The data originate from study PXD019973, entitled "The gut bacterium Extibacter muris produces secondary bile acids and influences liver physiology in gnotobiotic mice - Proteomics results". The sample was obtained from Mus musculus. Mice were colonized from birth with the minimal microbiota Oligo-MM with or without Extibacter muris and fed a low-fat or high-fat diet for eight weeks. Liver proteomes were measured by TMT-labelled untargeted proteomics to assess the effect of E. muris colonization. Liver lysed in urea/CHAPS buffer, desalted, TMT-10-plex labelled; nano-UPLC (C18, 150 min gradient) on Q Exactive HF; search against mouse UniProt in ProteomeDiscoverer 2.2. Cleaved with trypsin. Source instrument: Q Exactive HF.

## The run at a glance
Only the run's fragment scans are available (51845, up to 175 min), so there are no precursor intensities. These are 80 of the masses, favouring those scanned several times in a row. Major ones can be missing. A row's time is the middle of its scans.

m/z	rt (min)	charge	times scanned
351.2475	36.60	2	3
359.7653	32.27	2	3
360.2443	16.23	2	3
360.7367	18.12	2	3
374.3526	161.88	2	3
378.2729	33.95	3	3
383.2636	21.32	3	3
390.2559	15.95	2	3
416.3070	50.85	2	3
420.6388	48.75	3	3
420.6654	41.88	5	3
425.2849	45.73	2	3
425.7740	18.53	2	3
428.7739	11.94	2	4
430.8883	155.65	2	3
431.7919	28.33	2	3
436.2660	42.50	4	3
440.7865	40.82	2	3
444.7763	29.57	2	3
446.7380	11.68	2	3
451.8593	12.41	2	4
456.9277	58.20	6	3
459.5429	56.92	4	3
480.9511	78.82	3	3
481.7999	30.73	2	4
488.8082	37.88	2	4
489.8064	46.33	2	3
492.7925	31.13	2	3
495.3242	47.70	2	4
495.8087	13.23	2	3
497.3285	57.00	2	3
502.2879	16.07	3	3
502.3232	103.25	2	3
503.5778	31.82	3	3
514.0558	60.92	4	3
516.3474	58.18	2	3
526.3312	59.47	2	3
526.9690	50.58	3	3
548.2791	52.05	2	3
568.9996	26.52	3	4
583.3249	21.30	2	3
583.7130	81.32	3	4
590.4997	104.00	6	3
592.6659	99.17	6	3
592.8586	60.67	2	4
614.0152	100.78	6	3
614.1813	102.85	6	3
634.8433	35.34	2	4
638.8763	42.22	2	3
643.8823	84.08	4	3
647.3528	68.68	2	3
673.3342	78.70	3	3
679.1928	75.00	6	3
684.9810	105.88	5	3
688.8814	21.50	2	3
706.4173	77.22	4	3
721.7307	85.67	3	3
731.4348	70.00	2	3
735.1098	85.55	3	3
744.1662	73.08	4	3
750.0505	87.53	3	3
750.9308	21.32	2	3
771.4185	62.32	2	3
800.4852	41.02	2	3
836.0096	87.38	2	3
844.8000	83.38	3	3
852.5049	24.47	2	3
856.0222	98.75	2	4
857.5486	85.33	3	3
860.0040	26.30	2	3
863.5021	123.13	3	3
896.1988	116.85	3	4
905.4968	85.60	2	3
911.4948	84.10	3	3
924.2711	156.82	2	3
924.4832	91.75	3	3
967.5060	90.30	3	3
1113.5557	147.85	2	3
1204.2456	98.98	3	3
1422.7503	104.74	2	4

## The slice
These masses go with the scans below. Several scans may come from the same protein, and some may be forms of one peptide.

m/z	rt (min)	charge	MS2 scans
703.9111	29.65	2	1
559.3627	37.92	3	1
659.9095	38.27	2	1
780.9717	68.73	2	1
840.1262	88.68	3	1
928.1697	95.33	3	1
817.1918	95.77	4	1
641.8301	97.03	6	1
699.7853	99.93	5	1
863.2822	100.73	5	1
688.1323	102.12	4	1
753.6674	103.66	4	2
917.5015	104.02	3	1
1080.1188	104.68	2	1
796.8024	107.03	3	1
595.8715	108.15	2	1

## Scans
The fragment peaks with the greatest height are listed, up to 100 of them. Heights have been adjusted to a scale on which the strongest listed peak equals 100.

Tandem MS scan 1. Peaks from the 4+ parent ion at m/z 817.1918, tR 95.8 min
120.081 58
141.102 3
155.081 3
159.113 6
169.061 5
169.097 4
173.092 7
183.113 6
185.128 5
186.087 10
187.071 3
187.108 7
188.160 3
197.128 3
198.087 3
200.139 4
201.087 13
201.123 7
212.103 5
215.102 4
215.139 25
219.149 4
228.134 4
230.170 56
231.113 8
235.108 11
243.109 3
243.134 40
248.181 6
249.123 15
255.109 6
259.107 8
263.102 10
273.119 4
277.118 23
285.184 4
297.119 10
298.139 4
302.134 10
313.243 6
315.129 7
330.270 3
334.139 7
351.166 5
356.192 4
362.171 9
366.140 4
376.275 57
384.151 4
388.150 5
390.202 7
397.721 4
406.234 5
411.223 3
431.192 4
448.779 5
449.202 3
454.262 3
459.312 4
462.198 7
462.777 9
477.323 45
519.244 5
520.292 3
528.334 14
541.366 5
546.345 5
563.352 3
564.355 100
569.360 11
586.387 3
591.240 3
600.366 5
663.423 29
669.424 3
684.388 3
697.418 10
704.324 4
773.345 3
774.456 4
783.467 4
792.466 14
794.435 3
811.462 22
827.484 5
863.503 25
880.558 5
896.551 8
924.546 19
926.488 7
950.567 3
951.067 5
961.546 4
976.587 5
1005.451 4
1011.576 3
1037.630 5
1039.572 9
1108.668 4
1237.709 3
Assigned peaks:
564.36,y3
120.08,immonium F
376.28,y1
230.17,tag ion
477.32,y2
243.13,b2
663.42,y4
863.50,y6
215.14,a2
277.12,int(EF)
811.46,int(PNK(tmt)QN)
924.55,int(PNK(tmt)QNL)
249.12,int(EF-CO)
792.47,y5
201.09,int(AE)
235.11,int(DF-CO)
569.36,int(PNK(tmt))
697.42,int(PNK(tmt)Q)
263.10,int(DF)
186.09,int(GQ)
302.13,int(SVD)
297.12,int(EGQ-H2O)
362.17,int(VDF)
259.11,int(EF-H2O)
187.11,int(SV)
173.09,int(AE-CO)
462.20,int(FEGQ)
390.20,b3
334.14,int(FEG)
315.13,int(EGQ)
255.11,int(GQS-H2O)
159.11,int(SV-CO)
976.59,y7
519.24,b4
600.37,int(NK(tmt)Q)
212.10,int(PN)
546.35,y3-H2O
185.13,int(IA)
169.06,int(EG-H2O)
951.07,y13 2+ isotope
273.12,int(GQS)
169.10,int(SV-H2O)
459.31,y2-H2O
356.19,int(QNL)
200.14,int(NL-CO)
1005.45,b9
774.46,y5-H2O
228.13,int(NL)
704.32,b6
215.10,int(VD)
449.20,int(SVDF)
684.39,int(DPNK(tmt))
773.35,b7-H2O
187.07,int(EG)
950.57,y13 2+
243.11,int(QN)
Call: IEFEGQSVDFVDPNK(tmt)QNLIAEVSTK(tmt) (99%)
Protein: Carbamoyl-phosphate synthase [ammonia], mitochondrial (Cps1, Q8C196)

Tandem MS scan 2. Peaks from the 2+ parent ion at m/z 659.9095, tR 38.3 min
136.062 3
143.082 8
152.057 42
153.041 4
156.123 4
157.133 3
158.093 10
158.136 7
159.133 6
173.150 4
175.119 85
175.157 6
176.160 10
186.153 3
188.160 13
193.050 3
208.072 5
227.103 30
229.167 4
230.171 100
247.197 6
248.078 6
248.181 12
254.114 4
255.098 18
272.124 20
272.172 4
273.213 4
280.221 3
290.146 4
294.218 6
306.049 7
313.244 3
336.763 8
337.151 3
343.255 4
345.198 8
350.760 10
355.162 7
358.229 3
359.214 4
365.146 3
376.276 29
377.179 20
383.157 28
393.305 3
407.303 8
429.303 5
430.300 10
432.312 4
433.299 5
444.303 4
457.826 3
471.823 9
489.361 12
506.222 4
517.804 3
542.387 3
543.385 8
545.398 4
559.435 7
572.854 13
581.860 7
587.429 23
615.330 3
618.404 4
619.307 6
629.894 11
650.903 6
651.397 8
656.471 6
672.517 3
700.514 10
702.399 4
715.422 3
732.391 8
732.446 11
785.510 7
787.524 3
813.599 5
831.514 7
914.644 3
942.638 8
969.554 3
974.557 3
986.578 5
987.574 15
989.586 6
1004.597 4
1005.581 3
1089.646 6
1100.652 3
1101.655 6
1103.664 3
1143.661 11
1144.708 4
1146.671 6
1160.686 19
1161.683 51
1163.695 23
Assigned peaks:
230.17,tag ion
175.12,y1
587.43,b1
377.18,y3
572.85,b6 2+
158.09,y1-NH3
700.51,b2
471.82,b4 2+
942.64,b4
651.40,p-NH3 2+
732.39,y6
559.44,a1
650.90,p-H2O 2+
619.31,y5
813.60,b3
1144.71,b6
290.15,y2
506.22,y4
914.64,a4
672.52,a2
Call: (tmt)-K(tmt)ILESDR (99%)
Protein: Carbamoyl-phosphate synthase [ammonia], mitochondrial (Cps1, Q8C196)

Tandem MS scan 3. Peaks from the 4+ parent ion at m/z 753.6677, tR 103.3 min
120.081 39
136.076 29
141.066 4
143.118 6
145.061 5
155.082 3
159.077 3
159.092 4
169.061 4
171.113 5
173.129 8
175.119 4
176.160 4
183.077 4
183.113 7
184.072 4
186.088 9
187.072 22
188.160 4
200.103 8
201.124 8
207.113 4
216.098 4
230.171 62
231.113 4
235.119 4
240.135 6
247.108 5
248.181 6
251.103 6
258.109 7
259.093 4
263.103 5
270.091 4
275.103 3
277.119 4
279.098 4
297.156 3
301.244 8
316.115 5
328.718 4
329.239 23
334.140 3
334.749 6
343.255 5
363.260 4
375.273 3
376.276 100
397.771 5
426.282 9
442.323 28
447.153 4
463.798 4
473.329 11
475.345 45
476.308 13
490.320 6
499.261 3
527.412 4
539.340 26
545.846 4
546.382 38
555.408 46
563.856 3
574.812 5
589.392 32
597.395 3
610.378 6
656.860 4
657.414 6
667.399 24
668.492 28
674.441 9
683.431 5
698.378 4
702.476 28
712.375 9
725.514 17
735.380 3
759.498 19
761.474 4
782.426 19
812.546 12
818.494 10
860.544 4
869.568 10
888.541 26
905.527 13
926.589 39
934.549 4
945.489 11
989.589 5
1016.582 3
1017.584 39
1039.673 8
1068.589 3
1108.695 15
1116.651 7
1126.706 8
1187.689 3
Assigned peaks:
376.28,y1
230.17,tag ion
555.41,b3
475.35,y2
120.08,immonium F
926.59,b8
546.38,y3
136.08,immonium Y
668.49,b4
442.32,b2
329.24,b1
187.07,int(GE)
725.51,b5
1108.70,b10-H2O
905.53,y7
812.55,b6
818.49,y6
869.57,b7
674.44,y4
186.09,int(GQ)
1039.67,b9
201.12,int(LS)
301.24,a1
1126.71,b10
173.13,int(LS-CO)
200.10,int(QA)
183.11,int(LS-H2O)
258.11,int(AGE)
251.10,int(YS)
143.12,int(LG-CO)
657.41,y4-NH3
263.10,int(FD)
171.11,int(LG)
145.06,int(GS)
761.47,y5
279.10,int(DY)
527.41,a3
169.06,int(GE-H2O)
216.10,int(SQ)
277.12,int(EF)
159.08,int(GE-CO)
334.14,int(GEF)
1068.59,y8
Call: (tmt)-VLILGSGGLSIGQAGEFDYSGSQAVK(tmt) (99%)
Protein: Carbamoyl-phosphate synthase [ammonia], mitochondrial (Cps1, Q8C196)

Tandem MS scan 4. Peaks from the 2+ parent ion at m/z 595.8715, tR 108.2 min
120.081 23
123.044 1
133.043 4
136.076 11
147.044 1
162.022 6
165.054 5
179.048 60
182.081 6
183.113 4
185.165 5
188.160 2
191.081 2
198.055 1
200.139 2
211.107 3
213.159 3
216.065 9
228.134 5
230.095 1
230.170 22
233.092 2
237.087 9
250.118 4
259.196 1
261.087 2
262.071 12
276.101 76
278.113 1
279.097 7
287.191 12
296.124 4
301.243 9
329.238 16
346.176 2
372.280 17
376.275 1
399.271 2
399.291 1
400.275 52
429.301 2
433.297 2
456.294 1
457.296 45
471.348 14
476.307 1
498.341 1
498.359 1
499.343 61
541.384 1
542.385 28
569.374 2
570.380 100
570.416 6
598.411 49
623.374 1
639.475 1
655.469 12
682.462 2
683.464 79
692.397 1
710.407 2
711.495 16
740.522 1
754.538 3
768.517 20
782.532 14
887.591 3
Assigned peaks:
570.38,b4
683.46,b5
400.28,b2
457.30,b3
542.39,a4
230.17,tag ion
372.28,a2
329.24,b1
782.53,b6
655.47,a5
136.08,immonium Y
301.24,a1
279.10,y2-NH3
182.08,y1
185.17,int(LV-CO)
228.13,int(LN)
296.12,y2
754.54,a6
213.16,int(LV)
200.14,int(LN-CO)
429.30,a3
278.11,y2-H2O
Call: (tmt)-VAGLLVLNY (99%)
Protein: Carbamoyl-phosphate synthase [ammonia], mitochondrial (Cps1, Q8C196)

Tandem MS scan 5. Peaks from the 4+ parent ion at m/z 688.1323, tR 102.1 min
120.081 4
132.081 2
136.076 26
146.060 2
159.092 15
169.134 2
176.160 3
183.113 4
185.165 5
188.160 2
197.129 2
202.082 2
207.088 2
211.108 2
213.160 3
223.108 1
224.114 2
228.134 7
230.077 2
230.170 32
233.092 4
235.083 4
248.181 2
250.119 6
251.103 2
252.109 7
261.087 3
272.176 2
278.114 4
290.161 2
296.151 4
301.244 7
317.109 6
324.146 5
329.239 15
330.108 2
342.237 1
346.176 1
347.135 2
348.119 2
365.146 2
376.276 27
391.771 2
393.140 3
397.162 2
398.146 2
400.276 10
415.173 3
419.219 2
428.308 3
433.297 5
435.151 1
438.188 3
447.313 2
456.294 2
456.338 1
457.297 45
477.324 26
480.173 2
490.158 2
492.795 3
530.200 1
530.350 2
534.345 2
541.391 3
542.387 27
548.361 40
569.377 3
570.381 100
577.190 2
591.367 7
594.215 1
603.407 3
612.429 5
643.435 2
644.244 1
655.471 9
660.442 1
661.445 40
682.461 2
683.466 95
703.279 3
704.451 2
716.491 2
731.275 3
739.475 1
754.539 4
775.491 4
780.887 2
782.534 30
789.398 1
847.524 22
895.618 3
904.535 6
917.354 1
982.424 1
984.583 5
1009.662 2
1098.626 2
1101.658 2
Relative to scan 4, this peptide measures about 1558.77 Da heavier. Recurring here: scan 4's b1, b2, b3, b4, b5 and b6.
Assigned peaks:
570.38,b4
683.47,b5
457.30,b3
661.45,y4
548.36,y3
230.17,tag ion
782.53,b6
376.28,y1
542.39,a4
136.08,immonium Y
477.32,y2
847.52,y5
329.24,b1
159.09,immonium W
400.28,b2
655.47,a5
301.24,a1
228.13,int(LN)
252.11,int(NH)
250.12,int(NY-CO)
317.11,int(SND)
984.58,y6
185.17,int(LV-CO)
324.15,int(HW)
278.11,int(NY)
296.15,int(HW-CO)
754.54,a6
233.09,int(YS-H2O)
415.17,int(YNH)
213.16,int(LV)
895.62,b7
438.19,int(NHW)
492.80,y6 2+
393.14,int(NDY)
230.08,int(ND)
251.10,int(YS)
530.35,y3-H2O
480.17,int(YSND)
202.08,int(SN)
1009.66,b8
224.11,int(NH-CO)
643.44,y4-H2O
780.89,y11-NH3 2+
1098.63,y7
347.14,int(NYS-H2O)
365.15,int(NYS)
223.11,int(YS-CO)
530.20,int(DYNH)
789.40,y11 2+
Call: (tmt)-VAGLLVLNYSNDYNHWLATK(tmt) (99%)
Protein: Carbamoyl-phosphate synthase [ammonia], mitochondrial (Cps1, Q8C196)

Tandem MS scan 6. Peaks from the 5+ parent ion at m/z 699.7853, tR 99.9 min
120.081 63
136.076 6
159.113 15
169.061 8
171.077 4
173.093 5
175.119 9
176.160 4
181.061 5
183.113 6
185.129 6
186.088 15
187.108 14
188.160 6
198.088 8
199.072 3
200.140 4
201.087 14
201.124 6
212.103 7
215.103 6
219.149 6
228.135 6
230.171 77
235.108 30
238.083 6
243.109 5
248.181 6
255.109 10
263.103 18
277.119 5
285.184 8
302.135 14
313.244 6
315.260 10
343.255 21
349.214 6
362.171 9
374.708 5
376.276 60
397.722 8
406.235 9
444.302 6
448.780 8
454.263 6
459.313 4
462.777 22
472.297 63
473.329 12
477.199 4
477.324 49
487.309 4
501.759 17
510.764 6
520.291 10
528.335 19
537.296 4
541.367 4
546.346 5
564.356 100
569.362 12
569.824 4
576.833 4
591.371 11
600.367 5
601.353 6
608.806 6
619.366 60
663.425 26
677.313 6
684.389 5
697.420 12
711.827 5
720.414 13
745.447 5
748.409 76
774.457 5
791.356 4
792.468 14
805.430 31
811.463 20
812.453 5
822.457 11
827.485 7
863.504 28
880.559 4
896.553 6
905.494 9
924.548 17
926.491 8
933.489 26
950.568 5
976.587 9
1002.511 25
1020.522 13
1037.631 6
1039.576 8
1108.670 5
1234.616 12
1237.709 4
Relative to scan 1, this peptide measures about 229.15 Da heavier. Recurring here: scan 1's y1, y2, y3, y4, y5, y6, y7 and y13 2+. Moved by the same mass: scan 1's b2 to 472.30, b3 to 619.37, b4 to 748.41, b6 to 933.49, b9 to 1234.62.
Assigned peaks:
564.36,y3
230.17,tag ion
748.41,b4
120.08,immonium F
472.30,b2
376.28,y1
619.37,b3
477.32,y2
805.43,b5
235.11,int(DF-CO)
863.50,y6
663.43,y4
933.49,b6
1002.51,b7-H2O
343.26,b1
811.46,int(PNK(tmt)QN)
263.10,int(DF)
924.55,int(PNK(tmt)QNL)
159.11,int(SV-CO)
186.09,int(GQ)
302.14,int(SVD)
792.47,y5
187.11,int(SV)
201.09,int(AE)
1020.52,b7
720.41,a4
569.36,int(PNK(tmt))
697.42,int(PNK(tmt)Q)
1234.62,b9
591.37,a3
315.26,a1
905.49,a6
362.17,int(VDF)
976.59,y7
212.10,int(PN)
185.13,int(IA)
601.35,b3-H2O
444.30,a2
228.14,int(NL)
215.10,int(VD)
277.12,int(EF)
243.11,int(QN)
546.35,y3-H2O
684.39,int(DPNK(tmt))
600.37,int(NK(tmt)Q)
950.57,y13 2+
173.09,int(AE-CO)
774.46,y5-H2O
200.14,int(NL-CO)
477.20,int(DFVD)
459.31,y2-H2O
Call: (tmt)-IEFEGQSVDFVDPNK(tmt)QNLIAEVSTK(tmt) (99%)
Protein: Carbamoyl-phosphate synthase [ammonia], mitochondrial (Cps1, Q8C196)

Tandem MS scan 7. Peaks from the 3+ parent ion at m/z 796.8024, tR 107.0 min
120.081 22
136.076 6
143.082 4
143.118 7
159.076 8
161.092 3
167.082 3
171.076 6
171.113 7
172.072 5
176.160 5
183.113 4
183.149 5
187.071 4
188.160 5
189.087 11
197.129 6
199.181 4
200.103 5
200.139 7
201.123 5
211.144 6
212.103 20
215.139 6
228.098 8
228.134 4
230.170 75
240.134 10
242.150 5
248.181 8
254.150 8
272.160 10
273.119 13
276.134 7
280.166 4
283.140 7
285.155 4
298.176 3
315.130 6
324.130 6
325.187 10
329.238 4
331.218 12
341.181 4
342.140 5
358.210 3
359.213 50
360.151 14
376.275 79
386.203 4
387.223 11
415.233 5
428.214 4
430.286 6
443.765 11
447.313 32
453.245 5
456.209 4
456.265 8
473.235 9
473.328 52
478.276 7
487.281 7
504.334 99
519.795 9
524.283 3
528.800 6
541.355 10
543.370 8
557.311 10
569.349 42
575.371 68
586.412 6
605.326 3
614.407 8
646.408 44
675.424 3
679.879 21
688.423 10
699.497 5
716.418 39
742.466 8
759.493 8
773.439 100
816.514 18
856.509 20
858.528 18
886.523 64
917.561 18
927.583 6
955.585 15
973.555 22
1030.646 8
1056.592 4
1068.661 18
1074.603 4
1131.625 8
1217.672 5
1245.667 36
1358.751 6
Assigned peaks:
773.44,b5
504.33,y3
376.28,y1
230.17,tag ion
575.37,y4
886.52,b6
359.21,b1
646.41,y5
569.35,b3
716.42,b4
1245.67,b10
447.31,y2
120.08,immonium F
973.56,b7
816.51,y7
917.56,y8
858.53,a6
360.15,int(STGN)
273.12,int(TGN)
331.22,a1
189.09,int(ST)
688.42,a4
541.36,a3
272.16,int(ITG)
456.27,b2
1131.63,b9
1030.65,y9
759.49,y6
159.08,int(TG)
742.47,y6-NH3
254.15,int(ITG-H2O)
171.11,int(GI)
143.12,int(GI-CO)
200.14,int(NI-CO)
1358.75,b11
171.08,int(ST-H2O)
430.29,y2-NH3
215.14,int(IT)
197.13,int(IT-H2O)
211.14,int(PL)
242.15,int(GLA)
183.15,int(PL-CO)
1217.67,a10
172.07,int(GN)
200.10,int(AAG)
201.12,int(IS)
415.23,int(PLFG)
1074.60,b8
228.13,int(NI)
285.16,int(GNI)
143.08,int(AA)
386.20,int(TGNI)
1056.59,b8-H2O
183.11,int(IS-H2O)
161.09,int(ST-CO)
358.21,int(PLF)
Call: (tmt)-EPLFGISTGNIITGLAAGAK(tmt) (99%)
Protein: Carbamoyl-phosphate synthase [ammonia], mitochondrial (Cps1, Q8C196)
Another precursor seems to contribute: (tmt)-VTIAQGGVLPNIQAVLLPK(tmt), charge 3, m/z 797.17; its peaks: y2 473.33, b3 543.37, y3 586.41, b4 614.41, y4 699.50, b7 856.51, b9 1068.66

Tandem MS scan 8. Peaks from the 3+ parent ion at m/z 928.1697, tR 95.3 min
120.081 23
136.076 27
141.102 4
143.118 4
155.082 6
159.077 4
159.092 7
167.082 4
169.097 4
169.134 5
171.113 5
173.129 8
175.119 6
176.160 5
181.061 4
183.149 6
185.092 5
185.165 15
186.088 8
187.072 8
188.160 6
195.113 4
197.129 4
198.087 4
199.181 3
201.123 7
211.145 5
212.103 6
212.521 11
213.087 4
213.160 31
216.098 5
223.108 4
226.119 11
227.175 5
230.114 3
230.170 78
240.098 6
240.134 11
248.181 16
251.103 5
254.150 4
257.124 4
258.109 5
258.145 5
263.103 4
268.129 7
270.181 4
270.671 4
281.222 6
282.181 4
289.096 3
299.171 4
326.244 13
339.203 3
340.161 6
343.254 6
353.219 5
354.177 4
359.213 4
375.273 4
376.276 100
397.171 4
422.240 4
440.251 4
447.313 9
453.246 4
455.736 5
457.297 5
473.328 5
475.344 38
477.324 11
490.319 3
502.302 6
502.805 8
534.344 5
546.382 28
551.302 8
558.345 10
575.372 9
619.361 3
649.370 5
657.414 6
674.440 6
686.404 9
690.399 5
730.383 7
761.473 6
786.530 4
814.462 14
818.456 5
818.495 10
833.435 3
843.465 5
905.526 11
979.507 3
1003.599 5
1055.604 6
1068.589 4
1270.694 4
Against scan 3, the neutral mass is about 229.15 Da lighter. Recurring here: scan 3's y1, y2, y3, y4, y5, y6, y7 and y8. Moved by the same mass: scan 3's b3 to 326.24.
Assigned peaks:
376.28,y1
230.17,tag ion
475.34,y2
213.16,b2
546.38,y3
136.08,immonium Y
120.08,immonium F
185.17,a2
326.24,b3
905.53,y7
240.13,int(LGS-H2O)
818.50,y6
674.44,y4
657.41,y4-NH3
240.10,int(AGE-H2O)
761.47,y5
258.11,int(AGE)
258.15,int(LGS)
1068.59,y8
257.12,int(GQA)
299.17,int(IGQ)
Call: VLILGSGGLSIGQAGEFDYSGSQAVK(tmt) (90%)
Protein: Carbamoyl-phosphate synthase [ammonia], mitochondrial (Cps1, Q8C196)

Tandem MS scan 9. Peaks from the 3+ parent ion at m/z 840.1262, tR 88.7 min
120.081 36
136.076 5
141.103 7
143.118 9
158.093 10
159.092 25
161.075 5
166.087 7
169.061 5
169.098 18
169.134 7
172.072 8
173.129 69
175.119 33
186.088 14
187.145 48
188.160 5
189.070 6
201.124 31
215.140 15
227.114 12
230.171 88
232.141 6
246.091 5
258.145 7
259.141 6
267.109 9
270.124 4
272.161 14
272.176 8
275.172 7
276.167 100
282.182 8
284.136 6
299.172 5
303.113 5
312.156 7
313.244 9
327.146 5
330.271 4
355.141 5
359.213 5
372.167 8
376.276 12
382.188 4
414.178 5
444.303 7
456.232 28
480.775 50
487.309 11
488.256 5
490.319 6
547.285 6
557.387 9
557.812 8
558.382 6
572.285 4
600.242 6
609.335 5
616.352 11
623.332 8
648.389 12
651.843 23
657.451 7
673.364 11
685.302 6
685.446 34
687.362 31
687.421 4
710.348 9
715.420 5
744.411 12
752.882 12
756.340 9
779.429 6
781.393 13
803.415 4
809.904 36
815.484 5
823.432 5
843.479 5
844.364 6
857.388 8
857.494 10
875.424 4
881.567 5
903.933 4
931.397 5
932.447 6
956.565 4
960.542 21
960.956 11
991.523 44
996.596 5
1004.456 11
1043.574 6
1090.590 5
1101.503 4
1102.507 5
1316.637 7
Assigned peaks:
276.17,y2
230.17,tag ion
173.13,a2
991.52,y9
175.12,y1
201.12,b2
159.09,immonium W
744.41,int(QEEK(tmt))
616.35,int(EEK(tmt))
158.09,y1-NH3
710.35,y6
282.18,int(PAI)
372.17,int(GQW)
258.15,b3
259.14,y2-NH3
547.29,y5
1090.59,y10
715.42,y11-H2O 2+
299.17,int(LGQ)
136.08,immonium Y
823.43,y7
572.29,b5
Call: SLGQWLQEEK(tmt)VPAIYGVDTR (99%)
Protein: Carbamoyl-phosphate synthase [ammonia], mitochondrial (Cps1, Q8C196)

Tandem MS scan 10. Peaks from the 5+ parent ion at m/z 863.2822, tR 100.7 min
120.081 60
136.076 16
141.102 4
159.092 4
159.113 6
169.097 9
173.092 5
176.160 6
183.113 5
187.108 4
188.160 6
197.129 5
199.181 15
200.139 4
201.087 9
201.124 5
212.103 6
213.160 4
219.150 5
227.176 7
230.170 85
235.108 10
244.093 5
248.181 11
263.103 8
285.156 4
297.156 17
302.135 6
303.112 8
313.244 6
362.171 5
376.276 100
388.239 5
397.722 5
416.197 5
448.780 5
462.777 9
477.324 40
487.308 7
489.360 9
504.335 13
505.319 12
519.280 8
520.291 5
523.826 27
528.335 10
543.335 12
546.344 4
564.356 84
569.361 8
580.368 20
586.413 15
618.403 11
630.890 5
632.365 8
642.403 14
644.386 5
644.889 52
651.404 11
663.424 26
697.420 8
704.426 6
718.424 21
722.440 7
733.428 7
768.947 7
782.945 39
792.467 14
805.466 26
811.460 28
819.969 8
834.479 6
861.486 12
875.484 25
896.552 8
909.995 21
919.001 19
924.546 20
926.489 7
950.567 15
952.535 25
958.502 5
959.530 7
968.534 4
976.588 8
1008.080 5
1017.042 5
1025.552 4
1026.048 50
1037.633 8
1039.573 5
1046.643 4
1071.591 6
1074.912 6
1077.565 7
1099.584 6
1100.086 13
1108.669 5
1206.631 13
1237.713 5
Assigned peaks:
376.28,y1
230.17,tag ion
564.36,y3
120.08,immonium F
644.89,b8 2+
1026.05,b15 2+
477.32,y2
782.95,b10 2+
811.46,b11 2+
523.83,b6 2+
663.42,y4
875.48,b12 2+
910.00,b13-H2O 2+
718.42,b9 2+
580.37,b7 2+
924.55,int(PNK(tmt)QNL)
919.00,b13 2+
950.57,y13 2+
199.18,int(LI-CO)
792.47,y5
1206.63,b18 2+
1100.09,b16 2+ isotope
235.11,int(DF-CO)
201.09,int(AE)
169.10,int(SV-H2O)
632.37,b4
569.36,int(PNK(tmt))
263.10,int(DF)
519.28,b3
697.42,int(PNK(tmt)Q)
976.59,y7
227.18,int(LI)
1099.58,b16 2+
302.14,int(SVD)
159.11,int(SV-CO)
212.10,int(PN)
1074.91,b23 3+
362.17,int(VDF)
1008.08,y14 2+
1017.04,b15-H2O 2+
173.09,int(AE-CO)
388.24,b2
1046.64,b6
187.11,int(SV)
546.34,y3-H2O
968.53,b14 2+
Call: (tmt)-GTMLGK(tmt)IEFEGQSVDFVDPNK(tmt)QNLIAEVSTK(tmt) with an M+1 precursor (99%)
Protein: Carbamoyl-phosphate synthase [ammonia], mitochondrial (Cps1, Q8C196)

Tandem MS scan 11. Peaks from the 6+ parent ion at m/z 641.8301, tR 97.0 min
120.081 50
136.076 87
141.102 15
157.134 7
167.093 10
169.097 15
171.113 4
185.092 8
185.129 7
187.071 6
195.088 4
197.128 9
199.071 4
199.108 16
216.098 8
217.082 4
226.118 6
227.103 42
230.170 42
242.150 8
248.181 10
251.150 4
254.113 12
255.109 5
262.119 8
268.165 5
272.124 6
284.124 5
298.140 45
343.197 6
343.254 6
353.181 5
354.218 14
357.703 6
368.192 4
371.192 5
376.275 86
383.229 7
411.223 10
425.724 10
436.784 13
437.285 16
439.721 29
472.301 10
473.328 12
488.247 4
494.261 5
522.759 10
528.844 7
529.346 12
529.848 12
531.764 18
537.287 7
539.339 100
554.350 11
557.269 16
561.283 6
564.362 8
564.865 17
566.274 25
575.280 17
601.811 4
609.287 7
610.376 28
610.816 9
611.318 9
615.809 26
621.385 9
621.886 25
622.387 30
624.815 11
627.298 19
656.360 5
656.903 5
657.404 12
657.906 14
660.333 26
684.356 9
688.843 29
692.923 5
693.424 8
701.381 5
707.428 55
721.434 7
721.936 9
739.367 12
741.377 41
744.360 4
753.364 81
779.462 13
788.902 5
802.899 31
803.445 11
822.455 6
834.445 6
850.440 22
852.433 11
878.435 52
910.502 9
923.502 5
Assigned peaks:
539.34,y2
136.08,immonium Y
376.28,y1
753.36,b13 2+
707.43,y4
878.44,b6
120.08,immonium F
298.14,int(PEA)
227.10,int(PE)
230.17,tag ion
741.38,b5
802.90,b14 2+
688.84,b12 2+
439.72,b6 2+
610.38,y3
615.81,b10-H2O 2+
660.33,b11 2+
566.27,b9-H2O 2+
850.44,a6
627.30,int(PEALTD)
531.76,b8 2+
575.28,b9 2+
199.11,int(PE-CO)
141.10,int(PA-CO)
169.10,int(PA)
354.22,y4 2+
254.11,int(PSS-H2O)
852.43,b15 2+
624.82,b10 2+
167.09,int(GH-CO)
411.22,int(PEAL)
522.76,b8-H2O 2+
684.36,b4
216.10,int(NT)
262.12,int(FN)
185.09,int(PS)
157.13,int(AL-CO)
185.13,int(AL)
537.29,b3
187.07,int(GE)
272.12,int(PSS)
822.46,y5
923.50,y6
656.36,a4
284.12,int(DPA)
371.19,int(PSSV)
195.09,int(GH)
199.07,int(TD-H2O)
171.11,int(VA)
217.08,int(TD)
744.36,b13-H2O 2+
488.25,b7 2+
Call: (tmt)-GYSFGHPSSVAGEVVFNTGLGGYPEALTDPAYK(tmt) (99%)
Protein: Carbamoyl-phosphate synthase [ammonia], mitochondrial (Cps1, Q8C196)

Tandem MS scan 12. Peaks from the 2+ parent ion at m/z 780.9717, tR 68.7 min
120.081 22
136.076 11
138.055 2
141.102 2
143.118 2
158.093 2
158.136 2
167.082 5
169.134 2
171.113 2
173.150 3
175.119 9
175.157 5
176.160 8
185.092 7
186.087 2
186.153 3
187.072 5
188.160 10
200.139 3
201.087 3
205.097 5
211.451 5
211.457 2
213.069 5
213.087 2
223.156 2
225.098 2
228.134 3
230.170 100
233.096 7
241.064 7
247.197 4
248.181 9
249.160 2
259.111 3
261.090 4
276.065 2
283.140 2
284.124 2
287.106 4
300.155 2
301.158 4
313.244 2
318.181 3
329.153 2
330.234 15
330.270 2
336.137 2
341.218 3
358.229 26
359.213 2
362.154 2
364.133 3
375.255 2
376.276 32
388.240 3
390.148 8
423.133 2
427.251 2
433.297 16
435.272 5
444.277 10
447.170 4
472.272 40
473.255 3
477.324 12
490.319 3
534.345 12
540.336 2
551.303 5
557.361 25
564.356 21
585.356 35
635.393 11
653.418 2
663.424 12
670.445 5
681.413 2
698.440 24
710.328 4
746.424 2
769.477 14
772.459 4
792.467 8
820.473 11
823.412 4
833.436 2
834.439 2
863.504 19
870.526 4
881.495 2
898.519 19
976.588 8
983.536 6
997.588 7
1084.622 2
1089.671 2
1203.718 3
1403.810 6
Compared with scan 1, the neutral mass is about 1704.81 Da lighter. Recurring here: scan 1's y1, y2, y3, y4, y5, y6 and y7.
Assigned peaks:
230.17,tag ion
472.27,b2
585.36,b3
376.28,y1
358.23,b1
557.36,a3
698.44,b4
564.36,y3
898.52,b6
863.50,y6
330.23,a1
769.48,b5
663.42,y4
477.32,y2
444.28,a2
792.47,y5
976.59,y7
997.59,b7
670.45,a4
870.53,a6
772.46,p-NH3 2+
1203.72,y9
228.13,int(NL)
341.22,int(NLI)
200.14,int(NL-CO)
201.09,int(AE)
300.16,int(AEV)
1089.67,y8
1084.62,b8
681.41,b4-NH3
881.50,b6-NH3
Call: (tmt)-QNLIAEVSTK(tmt) (99%)
Protein: Carbamoyl-phosphate synthase [ammonia], mitochondrial (Cps1, Q8C196)

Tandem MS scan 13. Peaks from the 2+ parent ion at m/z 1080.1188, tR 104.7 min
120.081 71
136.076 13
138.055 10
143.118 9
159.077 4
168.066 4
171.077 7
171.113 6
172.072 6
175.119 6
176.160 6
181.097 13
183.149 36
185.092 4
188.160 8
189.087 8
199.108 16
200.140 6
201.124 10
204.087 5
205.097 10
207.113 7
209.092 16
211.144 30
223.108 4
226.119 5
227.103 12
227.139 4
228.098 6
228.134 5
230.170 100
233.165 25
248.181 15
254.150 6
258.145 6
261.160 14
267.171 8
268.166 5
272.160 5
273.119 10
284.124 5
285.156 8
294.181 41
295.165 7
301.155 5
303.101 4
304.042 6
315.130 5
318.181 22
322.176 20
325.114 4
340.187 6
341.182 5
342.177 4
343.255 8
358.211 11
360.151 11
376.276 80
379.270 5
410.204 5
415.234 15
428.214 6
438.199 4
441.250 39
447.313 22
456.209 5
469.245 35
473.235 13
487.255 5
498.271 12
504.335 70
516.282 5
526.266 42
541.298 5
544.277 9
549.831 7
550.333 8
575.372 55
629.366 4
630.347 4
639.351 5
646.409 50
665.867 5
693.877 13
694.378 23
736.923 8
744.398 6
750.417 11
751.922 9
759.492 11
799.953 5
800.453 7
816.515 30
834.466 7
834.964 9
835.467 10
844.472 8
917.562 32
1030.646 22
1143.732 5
Against scan 7, this peptide measures about 229.16 Da lighter. Shared peaks include that scan's y2, y3, y4, y5, y6, y7, y8 and y9. Moved by the same mass: that scan's b2 to 227.10, b3 to 340.19, b4 to 487.26, b5 to 544.28, b7 to 744.40.
Assigned peaks:
230.17,tag ion
376.28,y1
120.08,immonium F
504.34,y3
575.37,y4
646.41,y5
526.27,b5-H2O
183.15,int(PL-CO)
469.25,b4-H2O
917.56,y8
211.14,int(PL)
816.52,y7
233.17,int(LF-CO)
318.18,int(LFG)
447.31,y2
1030.65,y9
322.18,b3-H2O
209.09,b2-H2O
199.11,a2
415.23,int(PLFG)
261.16,int(LF)
227.10,b2
360.15,int(STGN)
358.21,int(PLF)
759.49,y6
273.12,int(TGN)
205.10,int(FG)
201.12,int(IS)
143.12,int(GI-CO)
544.28,b5
285.16,int(GNI)
189.09,int(ST)
171.08,int(ST-H2O)
744.40,b7
172.07,int(GN)
258.15,int(GIS)
340.19,b3
171.11,int(GI)
254.15,int(ITG-H2O)
200.14,int(NI-CO)
1143.73,y10
272.16,int(ITG)
487.26,b4
639.35,b6-H2O
516.28,a5
228.13,int(NI)
159.08,int(TG)
Call: EPLFGISTGNIITGLAAGAK(tmt) (99%)
Protein: Carbamoyl-phosphate synthase [ammonia], mitochondrial (Cps1, Q8C196)

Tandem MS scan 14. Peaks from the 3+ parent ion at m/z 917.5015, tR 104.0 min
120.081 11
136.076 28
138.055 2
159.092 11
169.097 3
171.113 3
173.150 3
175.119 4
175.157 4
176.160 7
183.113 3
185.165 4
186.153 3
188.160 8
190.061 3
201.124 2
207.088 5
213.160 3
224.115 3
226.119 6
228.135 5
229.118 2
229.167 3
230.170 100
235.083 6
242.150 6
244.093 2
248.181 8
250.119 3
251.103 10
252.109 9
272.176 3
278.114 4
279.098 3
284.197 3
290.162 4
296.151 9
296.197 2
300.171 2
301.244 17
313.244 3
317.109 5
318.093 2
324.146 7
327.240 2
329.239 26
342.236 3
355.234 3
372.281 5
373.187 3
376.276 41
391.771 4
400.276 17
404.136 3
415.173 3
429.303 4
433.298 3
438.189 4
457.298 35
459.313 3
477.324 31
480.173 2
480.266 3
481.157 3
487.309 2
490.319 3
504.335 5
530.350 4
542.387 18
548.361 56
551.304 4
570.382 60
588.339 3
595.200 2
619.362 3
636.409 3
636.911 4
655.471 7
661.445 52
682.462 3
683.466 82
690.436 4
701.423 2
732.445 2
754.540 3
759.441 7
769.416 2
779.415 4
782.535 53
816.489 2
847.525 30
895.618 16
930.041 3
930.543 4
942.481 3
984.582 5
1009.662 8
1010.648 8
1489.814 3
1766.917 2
Against scan 5, the neutral mass is about 0.98 Da heavier. The peaks in common include that scan's b7, b8, y1, y2, y3, y4, y5 and y6.
Assigned peaks:
230.17,tag ion
683.47,b5
570.38,b4
548.36,y3
782.54,b6
661.45,y4
376.28,y1
457.30,b3
477.32,y2
847.53,y5
136.08,immonium Y
329.24,b1
542.39,a4
301.24,a1
400.28,b2
895.62,b7
159.09,immonium W
251.10,int(YS)
252.11,int(NH)
296.15,int(HW-CO)
1009.66,b8
324.15,int(HW)
655.47,a5
242.15,int(AGL)
228.14,int(LN)
984.58,y6
372.28,a2
185.17,int(LV-CO)
438.19,int(NHW)
530.35,y3-H2O
278.11,int(NY)
429.30,a3
284.20,int(GLL)
1489.81,b12
272.18,int(WL-CO)
213.16,int(LV)
355.23,int(AGLL)
481.16,int(YSN(deam)D)
415.17,int(YNH)
224.12,int(NH-CO)
279.10,int(DY)
754.54,a6
250.12,int(NY-CO)
459.31,y2-H2O
171.11,int(GL)
300.17,int(WL)
318.09,int(SN(deam)D)
480.17,int(NYSN(deam))
1766.92,b14
Call: (tmt)-VAGLLVLNYSN(deam)DYNHWLATK(tmt) (55%); (tmt)-VAGLLVLN(deam)YSNDYNHWLATK(tmt) (30%); (tmt)-VAGLLVLNYSNDYN(deam)HWLATK(tmt) (5%)
The doubt is over which residue is modified.
Protein: Carbamoyl-phosphate synthase [ammonia], mitochondrial (Cps1, Q8C196)

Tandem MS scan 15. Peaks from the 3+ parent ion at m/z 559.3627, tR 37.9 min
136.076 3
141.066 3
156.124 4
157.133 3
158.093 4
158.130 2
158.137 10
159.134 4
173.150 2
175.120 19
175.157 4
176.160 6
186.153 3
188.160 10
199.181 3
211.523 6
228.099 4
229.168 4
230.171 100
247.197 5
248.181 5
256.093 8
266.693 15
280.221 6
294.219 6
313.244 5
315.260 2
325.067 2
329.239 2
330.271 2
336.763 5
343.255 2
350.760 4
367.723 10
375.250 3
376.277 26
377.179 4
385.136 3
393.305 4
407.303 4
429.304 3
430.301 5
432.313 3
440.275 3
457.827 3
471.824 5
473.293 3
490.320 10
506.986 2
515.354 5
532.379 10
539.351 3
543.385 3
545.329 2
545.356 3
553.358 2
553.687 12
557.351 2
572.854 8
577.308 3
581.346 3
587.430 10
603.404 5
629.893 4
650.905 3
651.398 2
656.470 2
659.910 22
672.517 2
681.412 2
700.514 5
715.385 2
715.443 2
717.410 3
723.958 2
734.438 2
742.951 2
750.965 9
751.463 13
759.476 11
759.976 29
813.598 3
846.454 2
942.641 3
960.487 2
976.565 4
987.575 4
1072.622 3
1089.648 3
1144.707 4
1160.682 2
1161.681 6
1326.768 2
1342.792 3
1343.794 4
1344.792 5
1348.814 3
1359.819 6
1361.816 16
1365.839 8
Relative to scan 2, the neutral mass is about 357.26 Da heavier. The peaks in common include scan 2's b1, b2, b3, b4, b4 2+, b6 and b6 2+. Moved by the same mass: that scan's y1 to 532.38 (y2 here), y3 to 734.44 (y4 here), y5 to 976.57 (y6 here), y6 to 1089.65 (y7 here).
Assigned peaks:
230.17,tag ion
376.28,y1
266.69,y2 2+
553.69,p-NH3 3+
367.72,y4 2+
587.43,b1
532.38,y2
572.85,b6 2+
294.22,b1 2+
700.51,b2
471.82,b4 2+
515.35,y2-NH3
407.30,b3 2+
1144.71,b6
350.76,b2 2+
976.57,y6
650.91,b7 2+
942.64,b4
1089.65,y7
813.60,b3
717.41,y4-NH3
1072.62,y7-NH3
734.44,y4
545.33,y7 2+
846.45,y5-NH3
553.36,p-H2O 3+
672.52,a2
Call: (tmt)-K(tmt)ILESDRK(tmt) (99%)
Protein: Carbamoyl-phosphate synthase [ammonia], mitochondrial (Cps1, Q8C196)

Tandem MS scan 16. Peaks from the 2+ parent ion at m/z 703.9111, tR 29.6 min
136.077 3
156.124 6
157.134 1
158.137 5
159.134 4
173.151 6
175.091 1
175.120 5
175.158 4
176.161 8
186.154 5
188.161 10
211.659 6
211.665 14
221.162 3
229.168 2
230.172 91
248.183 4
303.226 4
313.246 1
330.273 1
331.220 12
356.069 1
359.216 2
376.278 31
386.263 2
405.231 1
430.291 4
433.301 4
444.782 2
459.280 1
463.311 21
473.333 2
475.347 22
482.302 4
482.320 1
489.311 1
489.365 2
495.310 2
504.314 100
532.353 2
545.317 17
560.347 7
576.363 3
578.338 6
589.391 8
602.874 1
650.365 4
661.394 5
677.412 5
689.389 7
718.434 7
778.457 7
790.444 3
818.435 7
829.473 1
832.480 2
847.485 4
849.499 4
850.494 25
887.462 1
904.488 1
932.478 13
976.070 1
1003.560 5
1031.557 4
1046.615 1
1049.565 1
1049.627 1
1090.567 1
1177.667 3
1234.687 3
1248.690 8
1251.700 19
Assigned peaks:
230.17,tag ion
376.28,y1
475.35,y2
932.48,b6
589.39,y3
689.39,b4
560.35,b3
818.44,b5
718.43,y4
661.39,a4
1031.56,b7
847.49,y5
790.44,a5
532.35,a3
602.87,y6 2+
904.49,a6
175.09,a2
829.47,y5-H2O
Call: AMK(tmt)EENVK(tmt) (99%)
Protein: Carbamoyl-phosphate synthase [ammonia], mitochondrial (Cps1, Q8C196)

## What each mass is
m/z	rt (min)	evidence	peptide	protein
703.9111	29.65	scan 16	AMK(tmt)EENVK(tmt)	Cps1
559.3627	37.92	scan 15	(tmt)-K(tmt)ILESDRK(tmt)	Cps1
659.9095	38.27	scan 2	(tmt)-K(tmt)ILESDR	Cps1
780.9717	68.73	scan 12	(tmt)-QNLIAEVSTK(tmt)	Cps1
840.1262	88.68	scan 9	SLGQWLQEEK(tmt)VPAIYGVDTR	Cps1
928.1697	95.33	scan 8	VLILGSGGLSIGQAGEFDYSGSQAVK(tmt)	Cps1
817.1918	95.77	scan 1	IEFEGQSVDFVDPNK(tmt)QNLIAEVSTK(tmt)	Cps1
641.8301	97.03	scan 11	(tmt)-GYSFGHPSSVAGEVVFNTGLGGYPEALTDPAYK(tmt)	Cps1
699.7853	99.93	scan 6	(tmt)-IEFEGQSVDFVDPNK(tmt)QNLIAEVSTK(tmt)	Cps1
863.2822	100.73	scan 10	(tmt)-GTMLGK(tmt)IEFEGQSVDFVDPNK(tmt)QNLIAEVSTK(tmt) with an M+1 precursor	Cps1
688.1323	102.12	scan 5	(tmt)-VAGLLVLNYSNDYNHWLATK(tmt)	Cps1
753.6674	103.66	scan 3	(tmt)-VLILGSGGLSIGQAGEFDYSGSQAVK(tmt)	Cps1
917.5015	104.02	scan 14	(tmt)-VAGLLVLNYSN(deam)DYNHWLATK(tmt) (site uncertain)	Cps1
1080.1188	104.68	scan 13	EPLFGISTGNIITGLAAGAK(tmt)	Cps1
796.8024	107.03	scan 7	(tmt)-EPLFGISTGNIITGLAAGAK(tmt)	Cps1
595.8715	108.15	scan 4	(tmt)-VAGLLVLNY	Cps1

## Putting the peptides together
- Scans 1, 2, 3, 4, 5, 6, 7, 8, 9, 10, 11, 12, 13, 14, 15 and 16: 12 peptides of Carbamoyl-phosphate synthase [ammonia], mitochondrial (Cps1, Q8C196). These scans cover residues 58-90, 128-167, 177-207, 280-307 and 425-458 of its 1500 residues.